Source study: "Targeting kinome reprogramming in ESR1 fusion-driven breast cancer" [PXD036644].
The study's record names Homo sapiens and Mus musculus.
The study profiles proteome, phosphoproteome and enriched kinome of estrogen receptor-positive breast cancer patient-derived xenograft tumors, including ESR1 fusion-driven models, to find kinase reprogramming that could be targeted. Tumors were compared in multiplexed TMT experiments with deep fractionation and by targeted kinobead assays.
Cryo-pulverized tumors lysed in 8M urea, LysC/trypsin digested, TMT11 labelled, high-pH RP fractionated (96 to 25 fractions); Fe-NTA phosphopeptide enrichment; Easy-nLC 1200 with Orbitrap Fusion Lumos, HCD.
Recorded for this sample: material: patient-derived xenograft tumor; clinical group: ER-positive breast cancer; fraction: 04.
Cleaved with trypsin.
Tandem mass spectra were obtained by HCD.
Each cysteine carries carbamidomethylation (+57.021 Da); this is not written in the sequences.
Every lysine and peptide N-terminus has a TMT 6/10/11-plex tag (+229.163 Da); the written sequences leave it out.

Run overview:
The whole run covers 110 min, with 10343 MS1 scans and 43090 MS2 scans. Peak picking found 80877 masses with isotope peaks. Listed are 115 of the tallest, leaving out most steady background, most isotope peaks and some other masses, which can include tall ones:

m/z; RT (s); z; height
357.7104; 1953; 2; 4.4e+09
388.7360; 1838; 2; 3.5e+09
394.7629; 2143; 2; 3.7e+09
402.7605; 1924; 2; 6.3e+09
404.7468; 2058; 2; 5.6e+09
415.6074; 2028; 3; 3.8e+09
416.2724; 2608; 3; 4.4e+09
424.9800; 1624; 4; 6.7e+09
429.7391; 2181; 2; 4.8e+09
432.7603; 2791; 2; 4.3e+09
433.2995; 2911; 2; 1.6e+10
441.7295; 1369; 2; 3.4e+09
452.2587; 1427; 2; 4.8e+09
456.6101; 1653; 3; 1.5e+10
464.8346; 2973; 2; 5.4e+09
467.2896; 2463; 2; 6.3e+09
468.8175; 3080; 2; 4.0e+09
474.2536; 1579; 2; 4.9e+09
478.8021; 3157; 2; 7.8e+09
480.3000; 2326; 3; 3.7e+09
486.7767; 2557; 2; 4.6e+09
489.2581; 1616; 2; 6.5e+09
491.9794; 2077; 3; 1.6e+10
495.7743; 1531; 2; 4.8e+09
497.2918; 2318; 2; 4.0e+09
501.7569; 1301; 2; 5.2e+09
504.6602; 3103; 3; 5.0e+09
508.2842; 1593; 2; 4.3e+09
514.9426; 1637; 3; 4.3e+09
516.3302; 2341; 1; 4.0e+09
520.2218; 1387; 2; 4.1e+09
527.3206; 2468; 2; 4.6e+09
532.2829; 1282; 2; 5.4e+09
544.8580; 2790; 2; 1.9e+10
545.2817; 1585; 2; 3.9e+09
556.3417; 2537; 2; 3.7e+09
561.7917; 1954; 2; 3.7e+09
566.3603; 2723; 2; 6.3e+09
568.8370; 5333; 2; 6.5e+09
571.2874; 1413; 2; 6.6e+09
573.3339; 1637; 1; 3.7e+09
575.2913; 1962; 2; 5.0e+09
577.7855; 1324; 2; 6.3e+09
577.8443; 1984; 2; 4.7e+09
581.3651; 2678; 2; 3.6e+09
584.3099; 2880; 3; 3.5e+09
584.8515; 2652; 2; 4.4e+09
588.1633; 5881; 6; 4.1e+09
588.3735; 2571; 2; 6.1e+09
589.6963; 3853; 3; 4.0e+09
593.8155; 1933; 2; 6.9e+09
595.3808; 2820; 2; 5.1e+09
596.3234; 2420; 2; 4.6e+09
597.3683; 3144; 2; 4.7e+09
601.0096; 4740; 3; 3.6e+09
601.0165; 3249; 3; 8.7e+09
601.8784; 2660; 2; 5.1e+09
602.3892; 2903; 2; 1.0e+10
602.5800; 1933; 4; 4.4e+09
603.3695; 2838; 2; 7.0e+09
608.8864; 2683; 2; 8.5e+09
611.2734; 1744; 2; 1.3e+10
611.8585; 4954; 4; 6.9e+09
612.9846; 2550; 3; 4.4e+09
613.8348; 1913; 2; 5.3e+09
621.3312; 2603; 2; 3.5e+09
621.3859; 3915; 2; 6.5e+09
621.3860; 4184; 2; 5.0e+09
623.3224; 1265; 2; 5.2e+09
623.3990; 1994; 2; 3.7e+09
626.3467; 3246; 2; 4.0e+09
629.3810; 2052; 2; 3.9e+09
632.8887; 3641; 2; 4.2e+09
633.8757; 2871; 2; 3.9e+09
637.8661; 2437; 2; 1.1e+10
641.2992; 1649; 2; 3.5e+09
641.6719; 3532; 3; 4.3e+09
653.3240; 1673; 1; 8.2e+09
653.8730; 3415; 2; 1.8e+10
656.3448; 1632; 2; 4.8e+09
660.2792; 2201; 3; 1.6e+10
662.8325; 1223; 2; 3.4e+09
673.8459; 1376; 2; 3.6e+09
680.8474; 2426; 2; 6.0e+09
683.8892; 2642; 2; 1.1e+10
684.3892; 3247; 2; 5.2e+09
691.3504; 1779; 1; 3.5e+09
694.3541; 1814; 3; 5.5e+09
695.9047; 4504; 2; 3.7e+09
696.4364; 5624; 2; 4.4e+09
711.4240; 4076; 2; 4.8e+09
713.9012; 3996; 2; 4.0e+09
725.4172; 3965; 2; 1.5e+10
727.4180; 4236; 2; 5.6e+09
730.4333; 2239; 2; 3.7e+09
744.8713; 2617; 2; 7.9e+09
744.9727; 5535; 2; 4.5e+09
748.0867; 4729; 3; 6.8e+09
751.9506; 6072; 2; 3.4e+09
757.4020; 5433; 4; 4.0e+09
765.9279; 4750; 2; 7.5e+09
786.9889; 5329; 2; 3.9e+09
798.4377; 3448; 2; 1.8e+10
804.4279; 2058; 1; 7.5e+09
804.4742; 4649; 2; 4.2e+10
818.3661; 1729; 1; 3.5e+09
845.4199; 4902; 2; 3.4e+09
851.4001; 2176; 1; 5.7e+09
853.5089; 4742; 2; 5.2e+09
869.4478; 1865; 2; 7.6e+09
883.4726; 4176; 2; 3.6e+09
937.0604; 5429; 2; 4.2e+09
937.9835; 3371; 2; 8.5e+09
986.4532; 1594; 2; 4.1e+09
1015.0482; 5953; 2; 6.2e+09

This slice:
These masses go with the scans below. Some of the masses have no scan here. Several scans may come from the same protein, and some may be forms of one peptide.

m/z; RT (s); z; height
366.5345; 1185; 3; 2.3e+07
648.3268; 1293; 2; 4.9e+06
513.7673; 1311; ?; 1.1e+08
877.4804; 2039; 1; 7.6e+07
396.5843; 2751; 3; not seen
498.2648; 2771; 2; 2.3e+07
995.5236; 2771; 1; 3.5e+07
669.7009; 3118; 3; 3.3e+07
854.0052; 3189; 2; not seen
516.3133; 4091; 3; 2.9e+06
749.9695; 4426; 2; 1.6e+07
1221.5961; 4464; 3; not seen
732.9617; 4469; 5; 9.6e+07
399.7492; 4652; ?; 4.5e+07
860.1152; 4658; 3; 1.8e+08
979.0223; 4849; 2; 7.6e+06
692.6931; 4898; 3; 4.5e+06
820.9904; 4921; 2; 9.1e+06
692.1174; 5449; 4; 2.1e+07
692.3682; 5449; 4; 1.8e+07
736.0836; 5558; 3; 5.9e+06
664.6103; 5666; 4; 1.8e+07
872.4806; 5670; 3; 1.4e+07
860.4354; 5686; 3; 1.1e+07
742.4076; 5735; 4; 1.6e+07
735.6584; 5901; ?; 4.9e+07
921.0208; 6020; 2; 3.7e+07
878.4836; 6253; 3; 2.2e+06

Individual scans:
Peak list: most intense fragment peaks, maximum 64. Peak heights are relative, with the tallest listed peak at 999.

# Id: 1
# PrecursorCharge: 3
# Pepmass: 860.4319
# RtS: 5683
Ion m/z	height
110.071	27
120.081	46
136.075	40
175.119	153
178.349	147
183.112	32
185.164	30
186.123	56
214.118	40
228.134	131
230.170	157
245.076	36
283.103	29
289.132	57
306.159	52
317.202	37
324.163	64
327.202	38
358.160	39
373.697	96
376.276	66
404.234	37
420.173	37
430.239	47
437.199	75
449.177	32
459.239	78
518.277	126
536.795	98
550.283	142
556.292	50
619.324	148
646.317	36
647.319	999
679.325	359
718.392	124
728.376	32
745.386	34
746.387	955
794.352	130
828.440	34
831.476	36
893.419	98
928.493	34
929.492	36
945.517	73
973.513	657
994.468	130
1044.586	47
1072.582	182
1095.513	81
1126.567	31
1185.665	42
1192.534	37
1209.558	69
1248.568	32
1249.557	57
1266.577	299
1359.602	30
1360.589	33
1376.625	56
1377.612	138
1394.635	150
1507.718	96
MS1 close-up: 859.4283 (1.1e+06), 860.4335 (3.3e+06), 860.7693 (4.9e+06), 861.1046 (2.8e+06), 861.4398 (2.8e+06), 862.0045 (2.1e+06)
Fragment assignments:
y1 175.119
y2 306.159
y3 437.199
y4 550.283
y5 679.325
y6 794.352
y7 893.419
y8 994.468
y9 1095.513
y10 1209.558
y11 1266.577
y12 1394.635
y13 1507.718
b1 317.202
b2 404.234
b3 518.277
b4 647.319
b5 746.387
b7 973.513
b8 1072.582
b9 1185.665
y2-NH3 289.132
y3-NH3 420.173
y10-NH3 1192.534
y11-H2O 1248.568
y11-NH3 1249.557
y12-H2O 1376.625
y12-NH3 1377.612
b5-H2O 728.376
a4 619.324
a5 718.392
a7 945.517
a8 1044.586
NV-CO internal 186.123
NV internal 214.118
LN internal 228.134
DE internal 245.076
VLN internal 327.202
DEL internal 358.160
whole tag 230.170
Candidate peptides:
1. SSNEVLNVIQGNTTVDELMMR: 90%
From: FAS-associated factor 1 (FAF1, Q9UNN5, Homo sapiens)

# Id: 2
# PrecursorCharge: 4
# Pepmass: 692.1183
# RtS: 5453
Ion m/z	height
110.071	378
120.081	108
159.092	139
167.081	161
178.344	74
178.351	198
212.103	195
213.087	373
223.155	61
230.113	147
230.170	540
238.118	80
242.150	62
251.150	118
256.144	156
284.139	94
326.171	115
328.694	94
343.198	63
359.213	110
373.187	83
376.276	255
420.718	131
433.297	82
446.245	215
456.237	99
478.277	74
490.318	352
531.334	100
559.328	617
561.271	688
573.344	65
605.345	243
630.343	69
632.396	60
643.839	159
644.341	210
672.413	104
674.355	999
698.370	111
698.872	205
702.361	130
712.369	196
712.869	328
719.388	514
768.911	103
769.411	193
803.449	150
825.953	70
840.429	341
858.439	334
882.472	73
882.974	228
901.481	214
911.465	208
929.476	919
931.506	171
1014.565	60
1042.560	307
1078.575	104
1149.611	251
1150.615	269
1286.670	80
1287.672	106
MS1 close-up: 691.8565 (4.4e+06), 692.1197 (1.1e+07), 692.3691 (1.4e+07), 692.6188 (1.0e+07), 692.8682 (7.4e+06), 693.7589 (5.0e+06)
Fragment assignments:
y1 376.276
y2 490.318
y3 605.345
y4 719.388
b1 359.213
b2 446.245
b3 559.328
b5 803.449
b6 931.506
b7 1078.575
b8 1149.611
b9 1286.670
b9^2 643.839
b10^2 712.369
b11^2 768.911
b13^2 882.472
y4-NH3 702.361
a3 531.334
PFQ internal 373.187
HLLN internal 478.277
immonium H 110.071
immonium F 120.081
immonium W 159.092
whole tag 230.170
b9^2 isotope 644.341
b10^2 isotope 712.869
b8 isotope 1150.615
b9 isotope 1287.672
Candidate peptides:
1. ESLPFQFAHHLLNPWNDNK: 99%
From: 3'-5' RNA helicase YTHDC2 (YTHDC2, Q9H6S0, Homo sapiens)

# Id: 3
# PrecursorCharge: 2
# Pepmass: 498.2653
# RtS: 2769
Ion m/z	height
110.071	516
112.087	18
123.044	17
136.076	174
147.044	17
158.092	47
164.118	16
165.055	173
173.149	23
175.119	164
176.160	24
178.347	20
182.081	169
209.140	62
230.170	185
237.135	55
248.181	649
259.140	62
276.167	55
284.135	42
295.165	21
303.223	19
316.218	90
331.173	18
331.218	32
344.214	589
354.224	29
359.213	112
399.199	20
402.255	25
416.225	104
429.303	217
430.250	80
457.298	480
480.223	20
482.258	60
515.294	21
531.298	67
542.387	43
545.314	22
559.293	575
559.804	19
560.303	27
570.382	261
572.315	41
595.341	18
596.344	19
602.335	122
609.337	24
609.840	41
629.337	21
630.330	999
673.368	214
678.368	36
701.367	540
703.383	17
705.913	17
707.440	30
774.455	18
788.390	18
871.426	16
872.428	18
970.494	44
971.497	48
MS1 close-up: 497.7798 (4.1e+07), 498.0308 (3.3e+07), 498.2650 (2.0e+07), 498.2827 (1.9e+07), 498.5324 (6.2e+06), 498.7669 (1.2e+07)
Fragment assignments:
y1 182.081
y2 295.165
b1 359.213
b2 430.250
b3 559.293
b4 630.330
b5 701.367
a1 331.218
a2 402.255
a3 531.298
a4 602.335
a5 673.368
immonium Y 136.076
whole tag 230.170
Candidate peptides:
1. EAEAAIY: 98%
From: Pyruvate kinase PKM (PKM, P14618, Homo sapiens)

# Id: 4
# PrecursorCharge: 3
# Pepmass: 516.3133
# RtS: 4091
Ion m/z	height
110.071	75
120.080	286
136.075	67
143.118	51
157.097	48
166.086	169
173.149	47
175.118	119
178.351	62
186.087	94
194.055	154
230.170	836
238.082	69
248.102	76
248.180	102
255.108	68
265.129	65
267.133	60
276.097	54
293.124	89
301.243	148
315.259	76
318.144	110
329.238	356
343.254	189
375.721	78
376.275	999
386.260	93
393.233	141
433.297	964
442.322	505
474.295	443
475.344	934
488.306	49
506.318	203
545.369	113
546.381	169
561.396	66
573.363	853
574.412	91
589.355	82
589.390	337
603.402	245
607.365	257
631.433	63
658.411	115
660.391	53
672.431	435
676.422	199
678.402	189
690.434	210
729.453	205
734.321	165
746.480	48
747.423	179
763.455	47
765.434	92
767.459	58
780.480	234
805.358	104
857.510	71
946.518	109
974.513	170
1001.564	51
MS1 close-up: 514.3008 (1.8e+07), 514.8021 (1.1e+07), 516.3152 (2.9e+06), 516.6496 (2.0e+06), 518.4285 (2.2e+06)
Fragment assignments:
y1 376.275
y2 433.297
y3 546.381
y4 603.402
y5 690.434
b1 343.254
b2 474.295
b3 573.363
b4 672.431
b5 729.453
b6 857.510
b8 1001.564
a1 315.259
a3 545.369
whole tag 230.170
Candidate peptides:
1. IMVVGQSGLGK: 90%
From: Septin-9 (SEPTIN9, Q9UHD8, Homo sapiens) (or a close relative)

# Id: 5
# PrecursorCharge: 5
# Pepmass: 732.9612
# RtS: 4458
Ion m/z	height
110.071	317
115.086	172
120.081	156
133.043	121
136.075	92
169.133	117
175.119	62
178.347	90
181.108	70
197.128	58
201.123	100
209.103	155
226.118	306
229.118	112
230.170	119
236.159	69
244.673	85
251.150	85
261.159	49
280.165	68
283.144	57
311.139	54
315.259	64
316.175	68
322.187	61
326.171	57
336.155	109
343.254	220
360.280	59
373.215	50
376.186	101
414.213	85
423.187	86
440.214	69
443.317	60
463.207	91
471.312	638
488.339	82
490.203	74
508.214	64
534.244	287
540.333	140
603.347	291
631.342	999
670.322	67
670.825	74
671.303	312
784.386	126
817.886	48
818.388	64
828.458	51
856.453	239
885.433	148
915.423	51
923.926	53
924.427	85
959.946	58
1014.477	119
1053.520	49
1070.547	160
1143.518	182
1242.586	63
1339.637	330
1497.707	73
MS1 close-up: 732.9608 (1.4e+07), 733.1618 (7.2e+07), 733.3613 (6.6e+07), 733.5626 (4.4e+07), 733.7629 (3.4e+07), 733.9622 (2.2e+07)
Fragment assignments:
y1 175.119
y3 463.207
y4 534.244
y5 671.303
y5^2 336.155
y6 784.386
y7 885.433
y8 1014.477
y9 1143.518
y10 1242.586
y11 1339.637
y11^2 670.322
y13 1497.707
y14^2 817.886
y16^2 923.926
b1 343.254
b2 471.312
b3 631.342
b5 856.453
b7 1070.547
b7-NH3 1053.520
a1 315.259
a2 443.317
a3 603.347
a5 828.458
PV-CO internal 169.133
HA-CO internal 181.108
PV internal 197.128
DL-CO internal 201.123
HA internal 209.103
PQ internal 226.118
DL internal 229.118
LH internal 251.150
LF internal 261.159
FY-CO internal 283.144
FY internal 311.139
LHA internal 322.187
PVE internal 326.171
DLF internal 376.186
YLH internal 414.213
PQVD internal 440.214
PDHGT internal 508.214
immonium H 110.071
immonium F 120.081
immonium C(cam) 133.043
immonium Y 136.075
whole tag 230.170
y11^2 isotope 670.825
y14^2 isotope 818.388
y16^2 isotope 924.427
Candidate peptides:
1. LQCPQVDLFYLHAPDHGTPVEETLHACQR: 99%
From: Aflatoxin B1 aldehyde reductase member 2 (AKR7A2, O43488, Homo sapiens)

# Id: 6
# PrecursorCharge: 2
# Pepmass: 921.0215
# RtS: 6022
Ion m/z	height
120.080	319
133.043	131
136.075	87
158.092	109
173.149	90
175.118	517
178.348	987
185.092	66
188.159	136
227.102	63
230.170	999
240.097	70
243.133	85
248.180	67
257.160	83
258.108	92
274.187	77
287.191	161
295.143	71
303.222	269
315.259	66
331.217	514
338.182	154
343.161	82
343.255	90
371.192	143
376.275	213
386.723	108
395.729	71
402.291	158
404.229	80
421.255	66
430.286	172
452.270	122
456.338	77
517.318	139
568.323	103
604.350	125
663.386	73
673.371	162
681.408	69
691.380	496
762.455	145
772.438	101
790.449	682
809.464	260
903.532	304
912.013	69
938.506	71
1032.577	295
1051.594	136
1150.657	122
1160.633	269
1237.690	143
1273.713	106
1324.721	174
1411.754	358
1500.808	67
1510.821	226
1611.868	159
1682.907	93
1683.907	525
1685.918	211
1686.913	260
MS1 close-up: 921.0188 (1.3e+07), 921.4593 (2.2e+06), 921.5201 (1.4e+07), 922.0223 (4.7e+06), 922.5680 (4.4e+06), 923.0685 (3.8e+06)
Fragment assignments:
y1 175.118
y2 274.187
y3 421.255
y4 568.323
y5 681.408
y6 809.464
y7 938.506
y8 1051.594
y9 1150.657
y10 1237.690
y11 1324.721
y12 1411.754
y13 1510.821
b1 331.217
b2 430.286
b3 517.318
b4 604.350
b5 691.380
b6 790.449
b7 903.532
b8 1032.577
b9 1160.633
b10 1273.713
y1-NH3 158.092
y2-NH3 257.160
y3-NH3 404.229
b5-H2O 673.371
b6-H2O 772.438
a1 303.222
a2 402.291
a5 663.386
a6 762.455
prec-H2O^2 912.013
EQ-H2O internal 240.097
IE internal 243.133
EQ internal 258.108
FF internal 295.143
IEQ internal 371.192
immonium F 120.080
whole tag 230.170
Candidate peptides:
1. TVSSSVIEQLFFVR: 99%
From: COUP transcription factor 2 (NR2F2, P24468, Homo sapiens) (or a close relative)

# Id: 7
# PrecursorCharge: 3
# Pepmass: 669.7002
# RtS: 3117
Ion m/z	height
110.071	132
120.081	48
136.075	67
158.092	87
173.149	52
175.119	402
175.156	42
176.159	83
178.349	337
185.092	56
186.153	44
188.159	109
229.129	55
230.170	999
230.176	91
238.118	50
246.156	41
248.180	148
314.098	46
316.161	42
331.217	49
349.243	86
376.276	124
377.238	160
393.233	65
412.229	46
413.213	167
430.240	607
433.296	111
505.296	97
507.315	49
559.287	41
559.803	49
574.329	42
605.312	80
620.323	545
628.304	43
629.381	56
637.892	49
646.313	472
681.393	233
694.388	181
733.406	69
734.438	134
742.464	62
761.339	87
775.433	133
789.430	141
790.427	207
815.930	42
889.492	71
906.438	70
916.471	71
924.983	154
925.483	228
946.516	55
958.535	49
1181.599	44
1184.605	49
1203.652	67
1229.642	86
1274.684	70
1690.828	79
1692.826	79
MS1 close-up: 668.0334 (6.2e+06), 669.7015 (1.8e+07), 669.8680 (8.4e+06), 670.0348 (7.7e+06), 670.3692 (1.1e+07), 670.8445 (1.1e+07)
Fragment assignments:
y1 175.119
y2 246.156
y4 430.240
y5 559.287
y6 646.313
y7 761.339
y8^2 559.803
y10 1274.684
y11^2 694.388
y13^2 815.930
b1 377.238
b2 505.296
b3 620.323
b4 733.406
b5 790.427
b6 889.492
b8^2 681.393
b10^2 789.430
y1-NH3 158.092
y2-NH3 229.129
y3-NH3 316.161
y4-H2O 412.229
y4-NH3 413.213
y6-H2O 628.304
a1 349.243
PS internal 185.092
GVKN(deam) internal 629.381
immonium F 120.081
whole tag 230.170
Candidate peptides:
1. FQDLGVKN(deam)SEPSAR: 99%
From: Septin-9 (SEPTIN9, Q9UHD8, Homo sapiens)

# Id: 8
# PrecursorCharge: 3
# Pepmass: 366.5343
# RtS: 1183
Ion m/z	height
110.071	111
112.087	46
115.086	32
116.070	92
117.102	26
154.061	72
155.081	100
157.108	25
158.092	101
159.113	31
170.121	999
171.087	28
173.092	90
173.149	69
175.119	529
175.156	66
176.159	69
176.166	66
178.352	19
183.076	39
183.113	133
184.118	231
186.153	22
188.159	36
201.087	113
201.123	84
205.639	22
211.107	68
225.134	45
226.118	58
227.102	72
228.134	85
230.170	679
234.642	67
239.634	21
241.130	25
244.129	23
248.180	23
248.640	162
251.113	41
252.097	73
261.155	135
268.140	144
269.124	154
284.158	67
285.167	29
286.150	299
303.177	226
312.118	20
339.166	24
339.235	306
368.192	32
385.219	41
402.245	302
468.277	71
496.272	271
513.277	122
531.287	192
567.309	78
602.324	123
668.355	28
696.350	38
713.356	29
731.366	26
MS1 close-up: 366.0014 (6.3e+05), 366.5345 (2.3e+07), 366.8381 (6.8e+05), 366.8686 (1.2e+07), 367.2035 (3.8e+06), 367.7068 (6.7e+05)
Fragment assignments:
y1 175.119
y2 303.177
y3 402.245
y4 531.287
y5 602.324
y6 731.366
b1^2 184.118
b2 496.272
b2^2 248.640
b3 567.309
b3^2 284.158
b4 696.350
y1-H2O 157.108
y1-NH3 158.092
y2-H2O 285.167
y2-NH3 286.150
y3-NH3 385.219
y4-H2O 513.277
y6-H2O 713.356
b2-H2O^2 239.634
a1 339.235
a2 468.277
a4 668.355
EA-CO internal 173.092
EA-H2O internal 183.076
EA internal 201.087
VQ internal 228.134
immonium H 110.071
immonium R-NH3 112.087
whole tag 230.170
Candidate peptides:
1. HEAEVQR: 99%
From: Nestin (Nes, Q6P5H2, Mus musculus)

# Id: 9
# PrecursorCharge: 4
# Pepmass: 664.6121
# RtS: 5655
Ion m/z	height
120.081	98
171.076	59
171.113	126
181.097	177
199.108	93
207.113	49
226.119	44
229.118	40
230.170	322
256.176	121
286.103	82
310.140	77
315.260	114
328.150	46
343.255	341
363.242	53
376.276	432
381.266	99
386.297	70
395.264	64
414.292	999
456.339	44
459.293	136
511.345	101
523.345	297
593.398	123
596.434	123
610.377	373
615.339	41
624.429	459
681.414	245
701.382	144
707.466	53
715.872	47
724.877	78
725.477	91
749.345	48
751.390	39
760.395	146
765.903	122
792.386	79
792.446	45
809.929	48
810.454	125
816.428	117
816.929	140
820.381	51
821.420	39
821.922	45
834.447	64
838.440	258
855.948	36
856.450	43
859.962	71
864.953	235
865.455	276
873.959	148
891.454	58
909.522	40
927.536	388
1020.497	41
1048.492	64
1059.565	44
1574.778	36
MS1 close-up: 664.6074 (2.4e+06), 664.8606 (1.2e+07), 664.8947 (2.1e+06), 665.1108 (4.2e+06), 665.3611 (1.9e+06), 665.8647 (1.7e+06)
Fragment assignments: -
Candidate peptides: unidentified

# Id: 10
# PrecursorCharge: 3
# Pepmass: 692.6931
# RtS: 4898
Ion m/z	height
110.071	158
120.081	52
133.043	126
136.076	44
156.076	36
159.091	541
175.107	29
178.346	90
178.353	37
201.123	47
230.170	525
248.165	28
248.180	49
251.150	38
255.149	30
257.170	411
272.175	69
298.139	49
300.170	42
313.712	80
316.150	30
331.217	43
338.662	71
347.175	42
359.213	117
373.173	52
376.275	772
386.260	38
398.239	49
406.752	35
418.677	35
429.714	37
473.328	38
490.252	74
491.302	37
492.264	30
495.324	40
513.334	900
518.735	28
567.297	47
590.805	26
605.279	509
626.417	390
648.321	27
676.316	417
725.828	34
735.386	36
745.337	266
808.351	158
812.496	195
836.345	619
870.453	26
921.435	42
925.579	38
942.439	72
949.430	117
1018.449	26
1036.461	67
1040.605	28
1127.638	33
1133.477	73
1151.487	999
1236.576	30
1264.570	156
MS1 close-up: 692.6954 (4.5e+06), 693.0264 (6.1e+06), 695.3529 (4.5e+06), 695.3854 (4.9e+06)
Fragment assignments:
y1 376.275
y2 513.334
y2^2 257.170
y3 626.417
y3^2 313.712
y4 812.496
y4^2 406.752
y5 925.579
y6 1040.605
y7 1127.638
b1 359.213
b2 490.252
b3 605.279
b4 676.316
b5 836.345
b6 949.430
b7 1036.461
b8 1151.487
b9 1264.570
y2-H2O 495.324
y4-NH3^2 398.239
b7-H2O 1018.449
b8-H2O 1133.477
a1 331.217
a4 648.321
a5 808.351
a6 921.435
a9 1236.576
LS internal 201.123
LH internal 251.150
IW-CO internal 272.175
LSD-H2O internal 298.139
IW internal 300.170
LSD internal 316.150
immonium H 110.071
immonium C(cam) 133.043
immonium W 159.091
whole tag 230.170
Candidate peptides:
1. EMDACLSDIWLHK: 99%
From: 3'-5' RNA helicase YTHDC2 (YTHDC2, Q9H6S0, Homo sapiens)

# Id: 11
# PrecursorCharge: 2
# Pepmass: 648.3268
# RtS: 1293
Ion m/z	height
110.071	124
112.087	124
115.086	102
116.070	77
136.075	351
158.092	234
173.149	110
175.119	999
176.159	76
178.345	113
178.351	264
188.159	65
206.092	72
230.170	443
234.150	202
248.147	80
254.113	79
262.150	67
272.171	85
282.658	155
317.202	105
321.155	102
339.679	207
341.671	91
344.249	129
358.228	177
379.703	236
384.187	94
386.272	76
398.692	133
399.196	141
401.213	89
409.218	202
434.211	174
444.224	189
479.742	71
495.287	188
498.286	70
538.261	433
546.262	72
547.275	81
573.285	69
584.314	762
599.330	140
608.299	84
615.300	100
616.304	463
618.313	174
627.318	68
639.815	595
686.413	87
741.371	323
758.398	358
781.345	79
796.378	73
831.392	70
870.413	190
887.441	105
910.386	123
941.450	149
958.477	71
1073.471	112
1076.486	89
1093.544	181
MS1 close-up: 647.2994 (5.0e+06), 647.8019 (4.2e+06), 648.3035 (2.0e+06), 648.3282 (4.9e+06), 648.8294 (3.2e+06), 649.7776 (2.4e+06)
Fragment assignments:
y1 175.119
y3 409.218
y4 538.261
y6 781.345
y7 910.386
b1 386.272
b4 758.398
b4^2 379.703
b5 887.441
b5^2 444.224
b6 958.477
b6^2 479.742
y1-NH3 158.092
y2-NH3 321.155
b2-NH3 498.286
b4-NH3 741.371
b5-NH3 870.413
b6-NH3 941.450
prec-NH3^2 639.815
immonium R-NH3 112.087
immonium Y 136.075
whole tag 230.170
Candidate peptides:
1. REQDEAYR: 99%
From: FAS-associated factor 1 (FAF1, Q9UNN5, Homo sapiens)

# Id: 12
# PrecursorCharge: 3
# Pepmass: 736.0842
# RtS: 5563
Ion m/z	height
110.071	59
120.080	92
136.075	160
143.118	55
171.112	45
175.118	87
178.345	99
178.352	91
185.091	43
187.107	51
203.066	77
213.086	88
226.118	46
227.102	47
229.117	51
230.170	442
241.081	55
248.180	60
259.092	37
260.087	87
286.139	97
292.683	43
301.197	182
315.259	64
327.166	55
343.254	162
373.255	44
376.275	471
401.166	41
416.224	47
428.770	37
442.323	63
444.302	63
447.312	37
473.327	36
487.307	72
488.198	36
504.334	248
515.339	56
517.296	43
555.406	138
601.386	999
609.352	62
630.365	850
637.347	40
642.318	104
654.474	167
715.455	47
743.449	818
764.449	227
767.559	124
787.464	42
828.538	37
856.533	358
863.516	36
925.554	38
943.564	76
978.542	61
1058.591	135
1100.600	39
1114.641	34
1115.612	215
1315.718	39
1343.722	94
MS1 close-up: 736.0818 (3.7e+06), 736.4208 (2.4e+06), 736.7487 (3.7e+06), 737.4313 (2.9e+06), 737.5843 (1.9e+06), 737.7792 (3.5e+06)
Fragment assignments:
y1 376.275
y2 504.334
y3 601.386
y3^2 301.197
y4 764.449
y5 863.516
y6 978.542
b1 343.254
b2 444.302
b3 515.339
b4 630.365
b5 743.449
b6 856.533
b7 943.564
b8 1058.591
b9 1115.612
b11 1343.722
y2-NH3 487.307
y3-NH3^2 292.683
b7-H2O 925.554
a1 315.259
a5 715.455
a6 828.538
GI-CO internal 143.118
GI internal 171.112
SN(deam) internal 203.066
PQ internal 226.118
DL internal 229.117
SN(deam)G internal 260.087
N(deam)GI internal 286.139
N(deam)GID internal 401.166
immonium Y 136.075
whole tag 230.170
Candidate peptides:
1. ITADLLSN(deam)GIDVYPQK: 99%
From: Septin-9 (SEPTIN9, Q9UHD8, Homo sapiens)

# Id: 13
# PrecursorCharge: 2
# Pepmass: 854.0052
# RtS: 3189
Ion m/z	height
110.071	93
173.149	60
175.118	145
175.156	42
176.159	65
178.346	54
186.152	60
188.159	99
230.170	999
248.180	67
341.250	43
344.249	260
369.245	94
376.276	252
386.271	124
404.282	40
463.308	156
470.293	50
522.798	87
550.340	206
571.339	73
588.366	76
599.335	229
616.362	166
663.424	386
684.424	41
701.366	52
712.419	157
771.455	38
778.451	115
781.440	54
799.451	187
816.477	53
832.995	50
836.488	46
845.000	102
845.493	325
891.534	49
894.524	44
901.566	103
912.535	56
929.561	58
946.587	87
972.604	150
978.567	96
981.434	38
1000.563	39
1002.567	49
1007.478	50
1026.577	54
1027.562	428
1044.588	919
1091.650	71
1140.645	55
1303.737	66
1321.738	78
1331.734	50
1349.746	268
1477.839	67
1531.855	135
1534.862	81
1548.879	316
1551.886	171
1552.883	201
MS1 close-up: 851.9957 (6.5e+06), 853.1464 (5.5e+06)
Fragment assignments:
y1 376.276
y2 463.308
y3 550.340
y4 663.424
y5 778.451
y6 891.534
y7 978.567
y8 1091.650
y10 1321.738
b1 386.271
b3 616.362
b5 816.477
b6 929.561
b7 1044.588
b7^2 522.798
b10 1331.734
y10-H2O 1303.737
b2-NH3 470.293
b3-NH3 599.335
b4-NH3 712.419
b5-NH3 799.451
b6-NH3 912.535
b7-H2O 1026.577
b7-NH3 1027.562
b8-NH3 1140.645
a3 588.366
a6 901.566
prec-H2O^2 845.000
prec-NH3^2 845.493
whole tag 230.170
Candidate peptides:
1. RTELSIDISSK: 60%
2. RTEISIDISSK: 40%
I/L variants: identical fragment masses.
From: Septin-9 (SEPTIN9, Q9UHD8, Homo sapiens)

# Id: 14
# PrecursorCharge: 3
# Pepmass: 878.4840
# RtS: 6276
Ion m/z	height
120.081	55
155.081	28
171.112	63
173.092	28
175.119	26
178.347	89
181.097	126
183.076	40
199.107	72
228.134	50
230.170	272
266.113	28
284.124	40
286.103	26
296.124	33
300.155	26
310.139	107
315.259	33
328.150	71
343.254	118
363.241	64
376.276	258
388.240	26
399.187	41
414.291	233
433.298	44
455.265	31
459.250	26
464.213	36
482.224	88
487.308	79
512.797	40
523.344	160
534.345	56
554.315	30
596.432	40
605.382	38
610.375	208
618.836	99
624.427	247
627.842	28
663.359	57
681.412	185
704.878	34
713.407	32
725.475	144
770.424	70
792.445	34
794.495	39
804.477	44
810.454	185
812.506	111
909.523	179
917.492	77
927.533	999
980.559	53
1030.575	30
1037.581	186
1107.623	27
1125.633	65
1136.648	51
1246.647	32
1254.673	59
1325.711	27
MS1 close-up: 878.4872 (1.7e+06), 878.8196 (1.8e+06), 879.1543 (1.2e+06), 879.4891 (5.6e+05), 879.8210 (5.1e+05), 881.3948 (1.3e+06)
Fragment assignments:
y1 376.276
y2 523.344
y3 610.375
y4 681.412
y5 810.454
y6 909.523
y6^2 455.265
y7 980.559
y8 1037.581
y9 1136.648
b1 343.254
b2 414.291
b4 624.427
b5 725.475
b6 812.506
b7 927.533
b9 1125.633
b10 1254.673
b11 1325.711
y5-H2O 792.445
b6-H2O 794.495
b9-H2O 1107.623
a1 315.259
a4 596.432
AT-H2O internal 155.081
AV internal 171.112
AT internal 173.092
PT-H2O internal 181.097
PT internal 199.107
AVG internal 228.134
AVE internal 300.155
PTE-H2O internal 310.139
PTE internal 328.150
PTEA internal 399.187
immonium F 120.081
whole tag 230.170
Candidate peptides:
1. LAPITSDPTEATAVGAVEASFK: 99%
From: Pyruvate kinase PKM (PKM, P14618, Homo sapiens)

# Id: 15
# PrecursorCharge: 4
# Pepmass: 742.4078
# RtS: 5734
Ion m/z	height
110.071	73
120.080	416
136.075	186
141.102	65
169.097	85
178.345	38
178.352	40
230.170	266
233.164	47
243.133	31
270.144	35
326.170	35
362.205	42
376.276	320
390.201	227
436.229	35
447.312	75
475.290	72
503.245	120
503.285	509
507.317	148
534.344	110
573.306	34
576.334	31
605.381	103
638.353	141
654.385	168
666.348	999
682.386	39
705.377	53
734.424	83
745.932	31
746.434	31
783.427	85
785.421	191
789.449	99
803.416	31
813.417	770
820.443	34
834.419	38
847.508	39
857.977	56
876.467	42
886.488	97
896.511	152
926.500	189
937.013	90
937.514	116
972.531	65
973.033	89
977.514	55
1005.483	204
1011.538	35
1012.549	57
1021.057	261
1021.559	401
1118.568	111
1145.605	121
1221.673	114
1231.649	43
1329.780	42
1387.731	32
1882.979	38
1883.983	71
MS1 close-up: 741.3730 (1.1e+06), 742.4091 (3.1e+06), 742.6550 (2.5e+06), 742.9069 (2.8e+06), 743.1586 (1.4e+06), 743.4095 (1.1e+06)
Fragment assignments:
y1 376.276
y2 507.317
y3 654.385
y4 783.427
y5 896.511
y6 1011.538
y8 1221.673
y10^2 745.932
y11^2 789.449
y12^2 857.977
y13^2 886.488
y14^2 937.013
y15^2 972.531
y16^2 1021.057
b1 390.201
b2 503.285
b3 666.348
b4 813.417
b5 926.500
y16-NH3^2 1012.549
a1 362.205
a2 475.290
a3 638.353
a4 785.421
PA-CO internal 141.102
PA internal 169.097
IE internal 243.133
PAT internal 270.144
PLD internal 326.170
immonium H 110.071
immonium F 120.080
immonium Y 136.075
whole tag 230.170
y10^2 isotope 746.434
y14^2 isotope 937.514
y15^2 isotope 973.033
y16^2 isotope 1021.559
Candidate peptides:
1. CLYFIPATGHSLRPLDIEFMK: 99%
From: Septin-9 (SEPTIN9, Q9UHD8, Homo sapiens)

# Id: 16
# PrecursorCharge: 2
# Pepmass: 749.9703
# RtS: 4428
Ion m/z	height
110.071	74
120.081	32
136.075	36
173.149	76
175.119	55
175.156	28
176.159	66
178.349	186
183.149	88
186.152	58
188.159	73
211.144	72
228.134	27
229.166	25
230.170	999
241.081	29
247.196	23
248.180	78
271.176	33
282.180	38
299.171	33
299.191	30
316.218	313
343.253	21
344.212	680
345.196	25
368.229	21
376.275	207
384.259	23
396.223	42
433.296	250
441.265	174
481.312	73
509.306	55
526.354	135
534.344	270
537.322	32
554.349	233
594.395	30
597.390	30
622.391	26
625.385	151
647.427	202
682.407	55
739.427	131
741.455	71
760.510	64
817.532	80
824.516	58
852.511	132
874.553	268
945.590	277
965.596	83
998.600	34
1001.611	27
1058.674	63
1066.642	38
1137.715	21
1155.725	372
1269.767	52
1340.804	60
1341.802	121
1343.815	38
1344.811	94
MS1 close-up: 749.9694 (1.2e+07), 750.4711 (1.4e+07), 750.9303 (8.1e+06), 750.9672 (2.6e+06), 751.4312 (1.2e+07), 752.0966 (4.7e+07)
Fragment assignments:
y1 376.275
y2 433.296
y3 534.344
y4 647.427
y5 760.510
y6 817.532
y7 874.553
y8 945.590
y9 1058.674
y10 1155.725
b1 344.212
b2 441.265
b3 554.349
b4 625.385
b5 682.407
b6 739.427
b7 852.511
b8 965.596
b9 1066.642
y10-H2O 1137.715
b3-NH3 537.322
a1 316.218
a3 526.354
a4 597.390
a7 824.516
prec-NH3^2 741.455
PL-CO internal 183.149
PL internal 211.144
GGL internal 228.134
PLA internal 282.180
LAGG internal 299.171
PLAGG internal 396.223
PLAGGL internal 509.306
whole tag 230.170
Candidate peptides:
1. NPLAGGLLTGK: 99%
From: Aflatoxin B1 aldehyde reductase member 2 (AKR7A2, O43488, Homo sapiens) (or a close relative)

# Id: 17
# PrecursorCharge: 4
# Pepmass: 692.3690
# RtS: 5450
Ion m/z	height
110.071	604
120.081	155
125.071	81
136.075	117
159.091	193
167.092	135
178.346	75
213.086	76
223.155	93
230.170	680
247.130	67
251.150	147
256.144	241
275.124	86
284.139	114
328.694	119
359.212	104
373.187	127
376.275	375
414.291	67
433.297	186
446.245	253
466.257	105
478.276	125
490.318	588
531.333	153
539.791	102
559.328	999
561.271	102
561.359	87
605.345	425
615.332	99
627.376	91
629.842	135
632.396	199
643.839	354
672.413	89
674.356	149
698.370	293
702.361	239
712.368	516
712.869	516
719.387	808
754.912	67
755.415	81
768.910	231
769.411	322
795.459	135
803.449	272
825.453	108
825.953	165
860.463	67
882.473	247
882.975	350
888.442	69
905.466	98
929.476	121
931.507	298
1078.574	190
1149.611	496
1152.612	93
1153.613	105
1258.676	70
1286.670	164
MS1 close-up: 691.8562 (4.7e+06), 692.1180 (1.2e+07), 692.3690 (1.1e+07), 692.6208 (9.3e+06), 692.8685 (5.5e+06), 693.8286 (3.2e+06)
Fragment assignments:
y1 376.275
y2 490.318
y3 605.345
y4 719.387
y5 905.466
y8^2 615.332
b1 359.212
b2 446.245
b3 559.328
b5 803.449
b6 931.507
b7 1078.574
b8 1149.611
b9 1286.670
b9^2 643.839
b10^2 712.368
b11^2 768.910
b12^2 825.453
b13^2 882.473
y4-NH3 702.361
y5-NH3 888.442
a3 531.333
a9 1258.676
HL-CO internal 223.155
HH-CO internal 247.130
HL internal 251.150
PW-CO internal 256.144
HH internal 275.124
PW internal 284.139
PFQ internal 373.187
HLLN internal 478.276
immonium H 110.071
immonium F 120.081
immonium W 159.091
whole tag 230.170
b10^2 isotope 712.869
b11^2 isotope 769.411
b12^2 isotope 825.953
b13^2 isotope 882.975
Candidate peptides:
1. ESLPFQFAHHLLNPWNDNK via the M+1 peak: 99%
From: 3'-5' RNA helicase YTHDC2 (YTHDC2, Q9H6S0, Homo sapiens)

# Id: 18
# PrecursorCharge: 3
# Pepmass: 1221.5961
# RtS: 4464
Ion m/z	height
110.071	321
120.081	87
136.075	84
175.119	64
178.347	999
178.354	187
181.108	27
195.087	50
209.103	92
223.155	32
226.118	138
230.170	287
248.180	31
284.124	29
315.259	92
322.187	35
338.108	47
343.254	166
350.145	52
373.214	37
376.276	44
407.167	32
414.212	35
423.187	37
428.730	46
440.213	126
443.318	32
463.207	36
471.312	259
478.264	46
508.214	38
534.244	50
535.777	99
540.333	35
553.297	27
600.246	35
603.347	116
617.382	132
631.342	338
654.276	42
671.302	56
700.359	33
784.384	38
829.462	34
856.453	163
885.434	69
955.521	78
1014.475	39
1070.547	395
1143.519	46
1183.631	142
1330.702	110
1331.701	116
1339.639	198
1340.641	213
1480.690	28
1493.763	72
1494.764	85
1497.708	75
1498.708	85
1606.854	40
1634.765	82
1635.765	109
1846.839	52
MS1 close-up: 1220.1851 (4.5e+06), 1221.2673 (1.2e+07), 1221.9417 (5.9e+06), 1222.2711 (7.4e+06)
Fragment assignments:
y1 175.119
y3 463.207
y4 534.244
y5 671.302
y6 784.384
y7 885.434
y8 1014.475
y9 1143.519
y11 1339.639
y13 1497.708
y14 1634.765
y16 1846.839
b1 343.254
b2 471.312
b3 631.342
b5 856.453
b6 955.521
b7 1070.547
b8 1183.631
b9 1330.702
b10 1493.763
b11 1606.854
y5-NH3 654.276
y13-NH3 1480.690
a1 315.259
a2 443.318
a3 603.347
HA-CO internal 181.108
HG internal 195.087
HA internal 209.103
PQ internal 226.118
APD internal 284.124
LHA internal 322.187
PDH internal 350.145
PDHG internal 407.167
YLH internal 414.212
PQVD internal 440.213
PDHGT internal 508.214
PQVDL internal 553.297
immonium H 110.071
immonium F 120.081
immonium Y 136.075
whole tag 230.170
b9 isotope 1331.701
y11 isotope 1340.641
b10 isotope 1494.764
y13 isotope 1498.708
y14 isotope 1635.765
Candidate peptides:
1. LQCPQVDLFYLHAPDHGTPVEETLHACQR via the M+2 peak: 99%
From: Aflatoxin B1 aldehyde reductase member 2 (AKR7A2, O43488, Homo sapiens)

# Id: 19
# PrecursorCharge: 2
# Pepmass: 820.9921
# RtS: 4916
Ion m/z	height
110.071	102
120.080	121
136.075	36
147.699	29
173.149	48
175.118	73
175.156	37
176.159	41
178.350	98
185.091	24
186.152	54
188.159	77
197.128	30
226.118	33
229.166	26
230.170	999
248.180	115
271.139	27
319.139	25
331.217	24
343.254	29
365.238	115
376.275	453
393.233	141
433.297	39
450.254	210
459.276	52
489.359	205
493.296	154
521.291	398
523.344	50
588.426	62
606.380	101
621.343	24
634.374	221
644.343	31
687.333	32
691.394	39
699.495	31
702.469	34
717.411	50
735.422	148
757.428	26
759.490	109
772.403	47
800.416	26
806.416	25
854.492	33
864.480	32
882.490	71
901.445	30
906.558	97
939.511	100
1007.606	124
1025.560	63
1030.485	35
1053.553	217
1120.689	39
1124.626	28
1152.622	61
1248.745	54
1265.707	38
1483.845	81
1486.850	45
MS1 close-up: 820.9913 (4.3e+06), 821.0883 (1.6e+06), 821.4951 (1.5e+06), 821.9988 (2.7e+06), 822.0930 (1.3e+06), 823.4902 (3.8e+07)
Fragment assignments:
y1 376.275
y2 489.359
y3 588.426
y4 702.469
y5 759.490
y6 906.558
y7 1007.606
y8 1120.689
y10 1248.745
b1 393.233
b2 450.254
b3 521.291
b4 634.374
b5 735.422
b6 882.490
b7 939.511
b8 1053.553
b9 1152.622
b10 1265.707
b5-H2O 717.411
b6-H2O 864.480
a1 365.238
a3 493.296
a4 606.380
a6 854.492
a8 1025.560
a9 1124.626
GNV internal 271.139
FGN internal 319.139
immonium F 120.080
immonium Y 136.075
whole tag 230.170
Candidate peptides:
1. YGAITFGNVLK: 99%
From: ATP-binding cassette sub-family A member 2 (ABCA2, Q9BZC7, Homo sapiens)

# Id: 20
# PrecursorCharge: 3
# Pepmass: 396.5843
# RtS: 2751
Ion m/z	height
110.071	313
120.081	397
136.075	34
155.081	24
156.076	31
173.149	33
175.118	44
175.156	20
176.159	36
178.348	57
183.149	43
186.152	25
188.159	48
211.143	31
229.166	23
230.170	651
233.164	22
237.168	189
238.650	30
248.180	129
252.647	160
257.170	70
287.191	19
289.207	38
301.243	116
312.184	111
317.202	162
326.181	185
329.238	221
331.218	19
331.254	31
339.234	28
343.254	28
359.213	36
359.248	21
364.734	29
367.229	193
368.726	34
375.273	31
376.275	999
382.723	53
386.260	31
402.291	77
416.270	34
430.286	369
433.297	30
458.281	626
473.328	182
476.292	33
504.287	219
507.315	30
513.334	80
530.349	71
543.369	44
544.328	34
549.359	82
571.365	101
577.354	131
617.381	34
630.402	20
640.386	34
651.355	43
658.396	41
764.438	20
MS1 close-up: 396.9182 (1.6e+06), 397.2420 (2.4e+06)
Fragment assignments:
y1 376.275
y2 473.328
y2^2 237.168
y3 530.349
y4 617.381
b1 329.238
b2 458.281
b3 571.365
b4 658.396
y1-NH3 359.248
b4-H2O 640.386
a1 301.243
a2 430.286
a3 543.369
a4 630.402
GP internal 155.081
whole tag 230.170
Candidate peptides:
1. VELSGPK: 98%
From: Septin-9 (SEPTIN9, Q9UHD8, Homo sapiens)

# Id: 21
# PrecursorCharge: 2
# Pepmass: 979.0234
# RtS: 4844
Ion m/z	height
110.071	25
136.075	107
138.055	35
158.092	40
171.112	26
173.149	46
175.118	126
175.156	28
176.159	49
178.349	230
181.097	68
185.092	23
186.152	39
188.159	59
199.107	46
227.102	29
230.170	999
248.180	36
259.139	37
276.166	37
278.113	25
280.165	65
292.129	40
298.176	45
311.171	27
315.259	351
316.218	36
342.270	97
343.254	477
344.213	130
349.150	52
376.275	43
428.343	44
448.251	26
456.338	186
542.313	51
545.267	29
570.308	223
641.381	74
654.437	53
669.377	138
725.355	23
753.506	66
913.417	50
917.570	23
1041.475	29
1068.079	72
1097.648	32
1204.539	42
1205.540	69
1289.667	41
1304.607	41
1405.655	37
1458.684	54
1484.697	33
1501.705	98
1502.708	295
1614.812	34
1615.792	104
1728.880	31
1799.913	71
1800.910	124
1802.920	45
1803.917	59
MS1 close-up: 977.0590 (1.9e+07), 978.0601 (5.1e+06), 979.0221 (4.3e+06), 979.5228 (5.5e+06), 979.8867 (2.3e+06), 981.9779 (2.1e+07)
Fragment assignments:
y1 175.118
y2 276.166
y4 448.251
y6 725.355
y8 913.417
y9 1041.475
y10 1204.539
y13 1501.705
b1 343.254
b2 456.338
b4 654.437
b5 753.506
y1-NH3 158.092
y2-NH3 259.139
y5-NH3 545.267
a1 315.259
a2 428.343
PTV-H2O internal 280.165
PTV internal 298.176
YQG internal 349.150
immonium Y 136.075
whole tag 230.170
Candidate peptides:
1. ILPTVYQGMYNATTR: 99%
From: Aflatoxin B1 aldehyde reductase member 2 (AKR7A2, O43488, Homo sapiens)

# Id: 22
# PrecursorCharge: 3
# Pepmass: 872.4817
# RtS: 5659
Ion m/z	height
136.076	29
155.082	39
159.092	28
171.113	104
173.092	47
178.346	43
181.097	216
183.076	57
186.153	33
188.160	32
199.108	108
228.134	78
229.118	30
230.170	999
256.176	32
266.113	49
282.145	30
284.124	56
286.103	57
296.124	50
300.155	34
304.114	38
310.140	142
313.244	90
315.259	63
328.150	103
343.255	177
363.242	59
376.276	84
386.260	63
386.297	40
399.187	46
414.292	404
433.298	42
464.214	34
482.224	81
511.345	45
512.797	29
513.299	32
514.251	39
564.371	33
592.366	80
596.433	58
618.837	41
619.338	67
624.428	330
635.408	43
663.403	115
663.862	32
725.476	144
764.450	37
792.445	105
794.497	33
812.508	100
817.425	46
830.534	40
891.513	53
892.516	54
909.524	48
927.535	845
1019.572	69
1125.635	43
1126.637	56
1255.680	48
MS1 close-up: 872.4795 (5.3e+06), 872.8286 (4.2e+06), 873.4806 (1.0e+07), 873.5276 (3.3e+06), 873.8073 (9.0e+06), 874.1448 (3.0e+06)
Compared with scan 14, this peptide measures about 18.01 Da lighter. The peaks in common include scan 14's b1, b2, b4, b5, b6, b7, b9 and y1. Shifted by that mass: that scan's y3 to 592.366, y4 to 663.403, y5 to 792.445, y6 to 891.513, y8 to 1019.572.
Fragment assignments:
y1 376.276
y3 592.366
y4 663.403
y5 792.445
y6 891.513
y8 1019.572
b1 343.255
b2 414.292
b3 511.345
b4 624.428
b5 725.476
b6 812.508
b7 927.535
b9 1125.635
b6-H2O 794.497
b7-H2O 909.524
a1 315.259
a2 386.297
a4 596.433
AT-H2O internal 155.082
AV internal 171.113
AT internal 173.092
PT-H2O internal 181.097
PT internal 199.108
AVG internal 228.134
VE internal 229.118
AVE-H2O internal 282.145
TSD-H2O internal 286.103
AVE internal 300.155
TSD internal 304.114
PTE-H2O internal 310.140
PTE internal 328.150
PTEA internal 399.187
PITSD internal 514.251
whole tag 230.170
y6 isotope 892.516
b9 isotope 1126.637
Candidate peptides:
1. LAPITSDPTEATAVGAVEAS(-h2o)FK: 85%
2. anything else: 15%
From: Pyruvate kinase PKM (PKM, P14618, Homo sapiens)

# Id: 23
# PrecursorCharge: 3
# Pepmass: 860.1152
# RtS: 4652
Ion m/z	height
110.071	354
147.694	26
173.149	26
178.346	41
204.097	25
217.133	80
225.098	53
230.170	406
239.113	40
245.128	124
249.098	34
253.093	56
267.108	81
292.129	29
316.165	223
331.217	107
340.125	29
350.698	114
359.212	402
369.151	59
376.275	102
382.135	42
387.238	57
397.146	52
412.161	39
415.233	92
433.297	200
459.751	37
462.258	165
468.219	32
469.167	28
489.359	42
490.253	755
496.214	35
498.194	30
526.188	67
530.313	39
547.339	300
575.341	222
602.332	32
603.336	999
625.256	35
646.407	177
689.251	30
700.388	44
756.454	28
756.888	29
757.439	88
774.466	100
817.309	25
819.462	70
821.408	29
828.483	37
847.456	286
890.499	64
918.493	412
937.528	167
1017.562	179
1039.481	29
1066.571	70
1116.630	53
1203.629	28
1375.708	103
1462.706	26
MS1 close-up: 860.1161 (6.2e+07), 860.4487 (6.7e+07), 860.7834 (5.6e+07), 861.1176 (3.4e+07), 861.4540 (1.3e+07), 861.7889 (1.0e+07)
Fragment assignments:
y1 376.275
y2 433.297
y3 547.339
y4 646.407
y5 774.466
y6 937.528
y7 1066.571
y8 1203.629
y11 1462.706
b1 359.212
b2 490.253
b3 603.336
b4 700.388
b5 847.456
b6 918.493
b7 1017.562
b8 1116.630
b11 1375.708
b12^2 756.888
b13^2 821.408
y3-NH3 530.313
y5-NH3 757.439
a1 331.217
a2 462.258
a3 575.341
a5 819.462
a6 890.499
PF-CO internal 217.133
DH-CO internal 225.098
HE-CO internal 239.113
PF internal 245.128
HE-H2O internal 249.098
DH internal 253.093
HE internal 267.108
YQ internal 292.129
PFA internal 316.165
SDH internal 340.125
DHE internal 382.135
GSDH internal 397.146
PFAV internal 415.233
SDHE internal 469.167
immonium H 110.071
whole tag 230.170
Candidate peptides:
1. EMIPFAVVGSDHEYQVNGK: 99%
From: Septin-9 (SEPTIN9, Q9UHD8, Homo sapiens)

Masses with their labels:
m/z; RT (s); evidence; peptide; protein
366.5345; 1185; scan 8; HEAEVQR; Nes
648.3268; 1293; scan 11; REQDEAYR; FAF1
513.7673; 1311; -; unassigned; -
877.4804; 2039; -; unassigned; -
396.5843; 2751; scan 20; VELSGPK; SEPTIN9
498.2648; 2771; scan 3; EAEAAIY; PKM
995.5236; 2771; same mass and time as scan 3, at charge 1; EAEAAIY; PKM
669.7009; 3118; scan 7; FQDLGVKN(deam)SEPSAR; SEPTIN9
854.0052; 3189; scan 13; RTELSIDISSK (I or L uncertain); SEPTIN9
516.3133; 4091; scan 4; IMVVGQSGLGK; SEPTIN9 (or a close relative)
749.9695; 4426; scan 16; NPLAGGLLTGK; AKR7A2 (or a close relative)
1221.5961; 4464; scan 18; LQCPQVDLFYLHAPDHGTPVEETLHACQR via the M+2 peak; AKR7A2
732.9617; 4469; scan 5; LQCPQVDLFYLHAPDHGTPVEETLHACQR; AKR7A2
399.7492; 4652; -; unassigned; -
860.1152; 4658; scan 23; EMIPFAVVGSDHEYQVNGK; SEPTIN9
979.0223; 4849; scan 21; ILPTVYQGMYNATTR; AKR7A2
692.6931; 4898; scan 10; EMDACLSDIWLHK; YTHDC2
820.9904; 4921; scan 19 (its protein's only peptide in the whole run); YGAITFGNVLK; ABCA2 (rests on one peptide)
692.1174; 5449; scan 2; ESLPFQFAHHLLNPWNDNK; YTHDC2
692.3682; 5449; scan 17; ESLPFQFAHHLLNPWNDNK via the M+1 peak; YTHDC2
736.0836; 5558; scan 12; ITADLLSN(deam)GIDVYPQK; SEPTIN9
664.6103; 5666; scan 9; unassigned; -
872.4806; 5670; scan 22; LAPITSDPTEATAVGAVEAS(-h2o)FK; PKM
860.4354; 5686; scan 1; SSNEVLNVIQGNTTVDELMMR; FAF1
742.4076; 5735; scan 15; CLYFIPATGHSLRPLDIEFMK; SEPTIN9
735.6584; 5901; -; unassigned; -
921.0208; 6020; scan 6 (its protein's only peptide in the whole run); TVSSSVIEQLFFVR; NR2F2 (or a close relative) (rests on one peptide)
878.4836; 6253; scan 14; LAPITSDPTEATAVGAVEASFK; PKM

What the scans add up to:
- Scans 1 and 11: 2 peptides of FAS-associated factor 1 (FAF1, Q9UNN5, Homo sapiens). These scans cover residues 459-479 and 509-516 of its 650 residues.
- Scans 2, 10 and 17: 2 peptides of 3'-5' RNA helicase YTHDC2 (YTHDC2, Q9H6S0, Homo sapiens). These scans cover residues 468-480 and 1377-1395 of its 1430 residues.
- Scans 3, 14 and 22: 2 peptides of Pyruvate kinase PKM (PKM, P14618, Homo sapiens). These scans cover residues 384-390 and 401-422 of its 531 residues.
- Scans 4, 7, 12, 13, 15, 20 and 23: 7 peptides of Septin-9 (SEPTIN9, Q9UHD8, Homo sapiens). These scans cover residues 63-76, 93-99, 107-117, 301-311, 411-431, 461-476 and 493-511 of its 586 residues. 1 of the peptides could also come from a close relative.
- Scans 5, 16, 18 and 21: 3 peptides of Aflatoxin B1 aldehyde reductase member 2 (AKR7A2, O43488, Homo sapiens). These scans cover residues 130-158, 191-205 and 226-236 of its 359 residues. 1 of the peptides could also come from a close relative.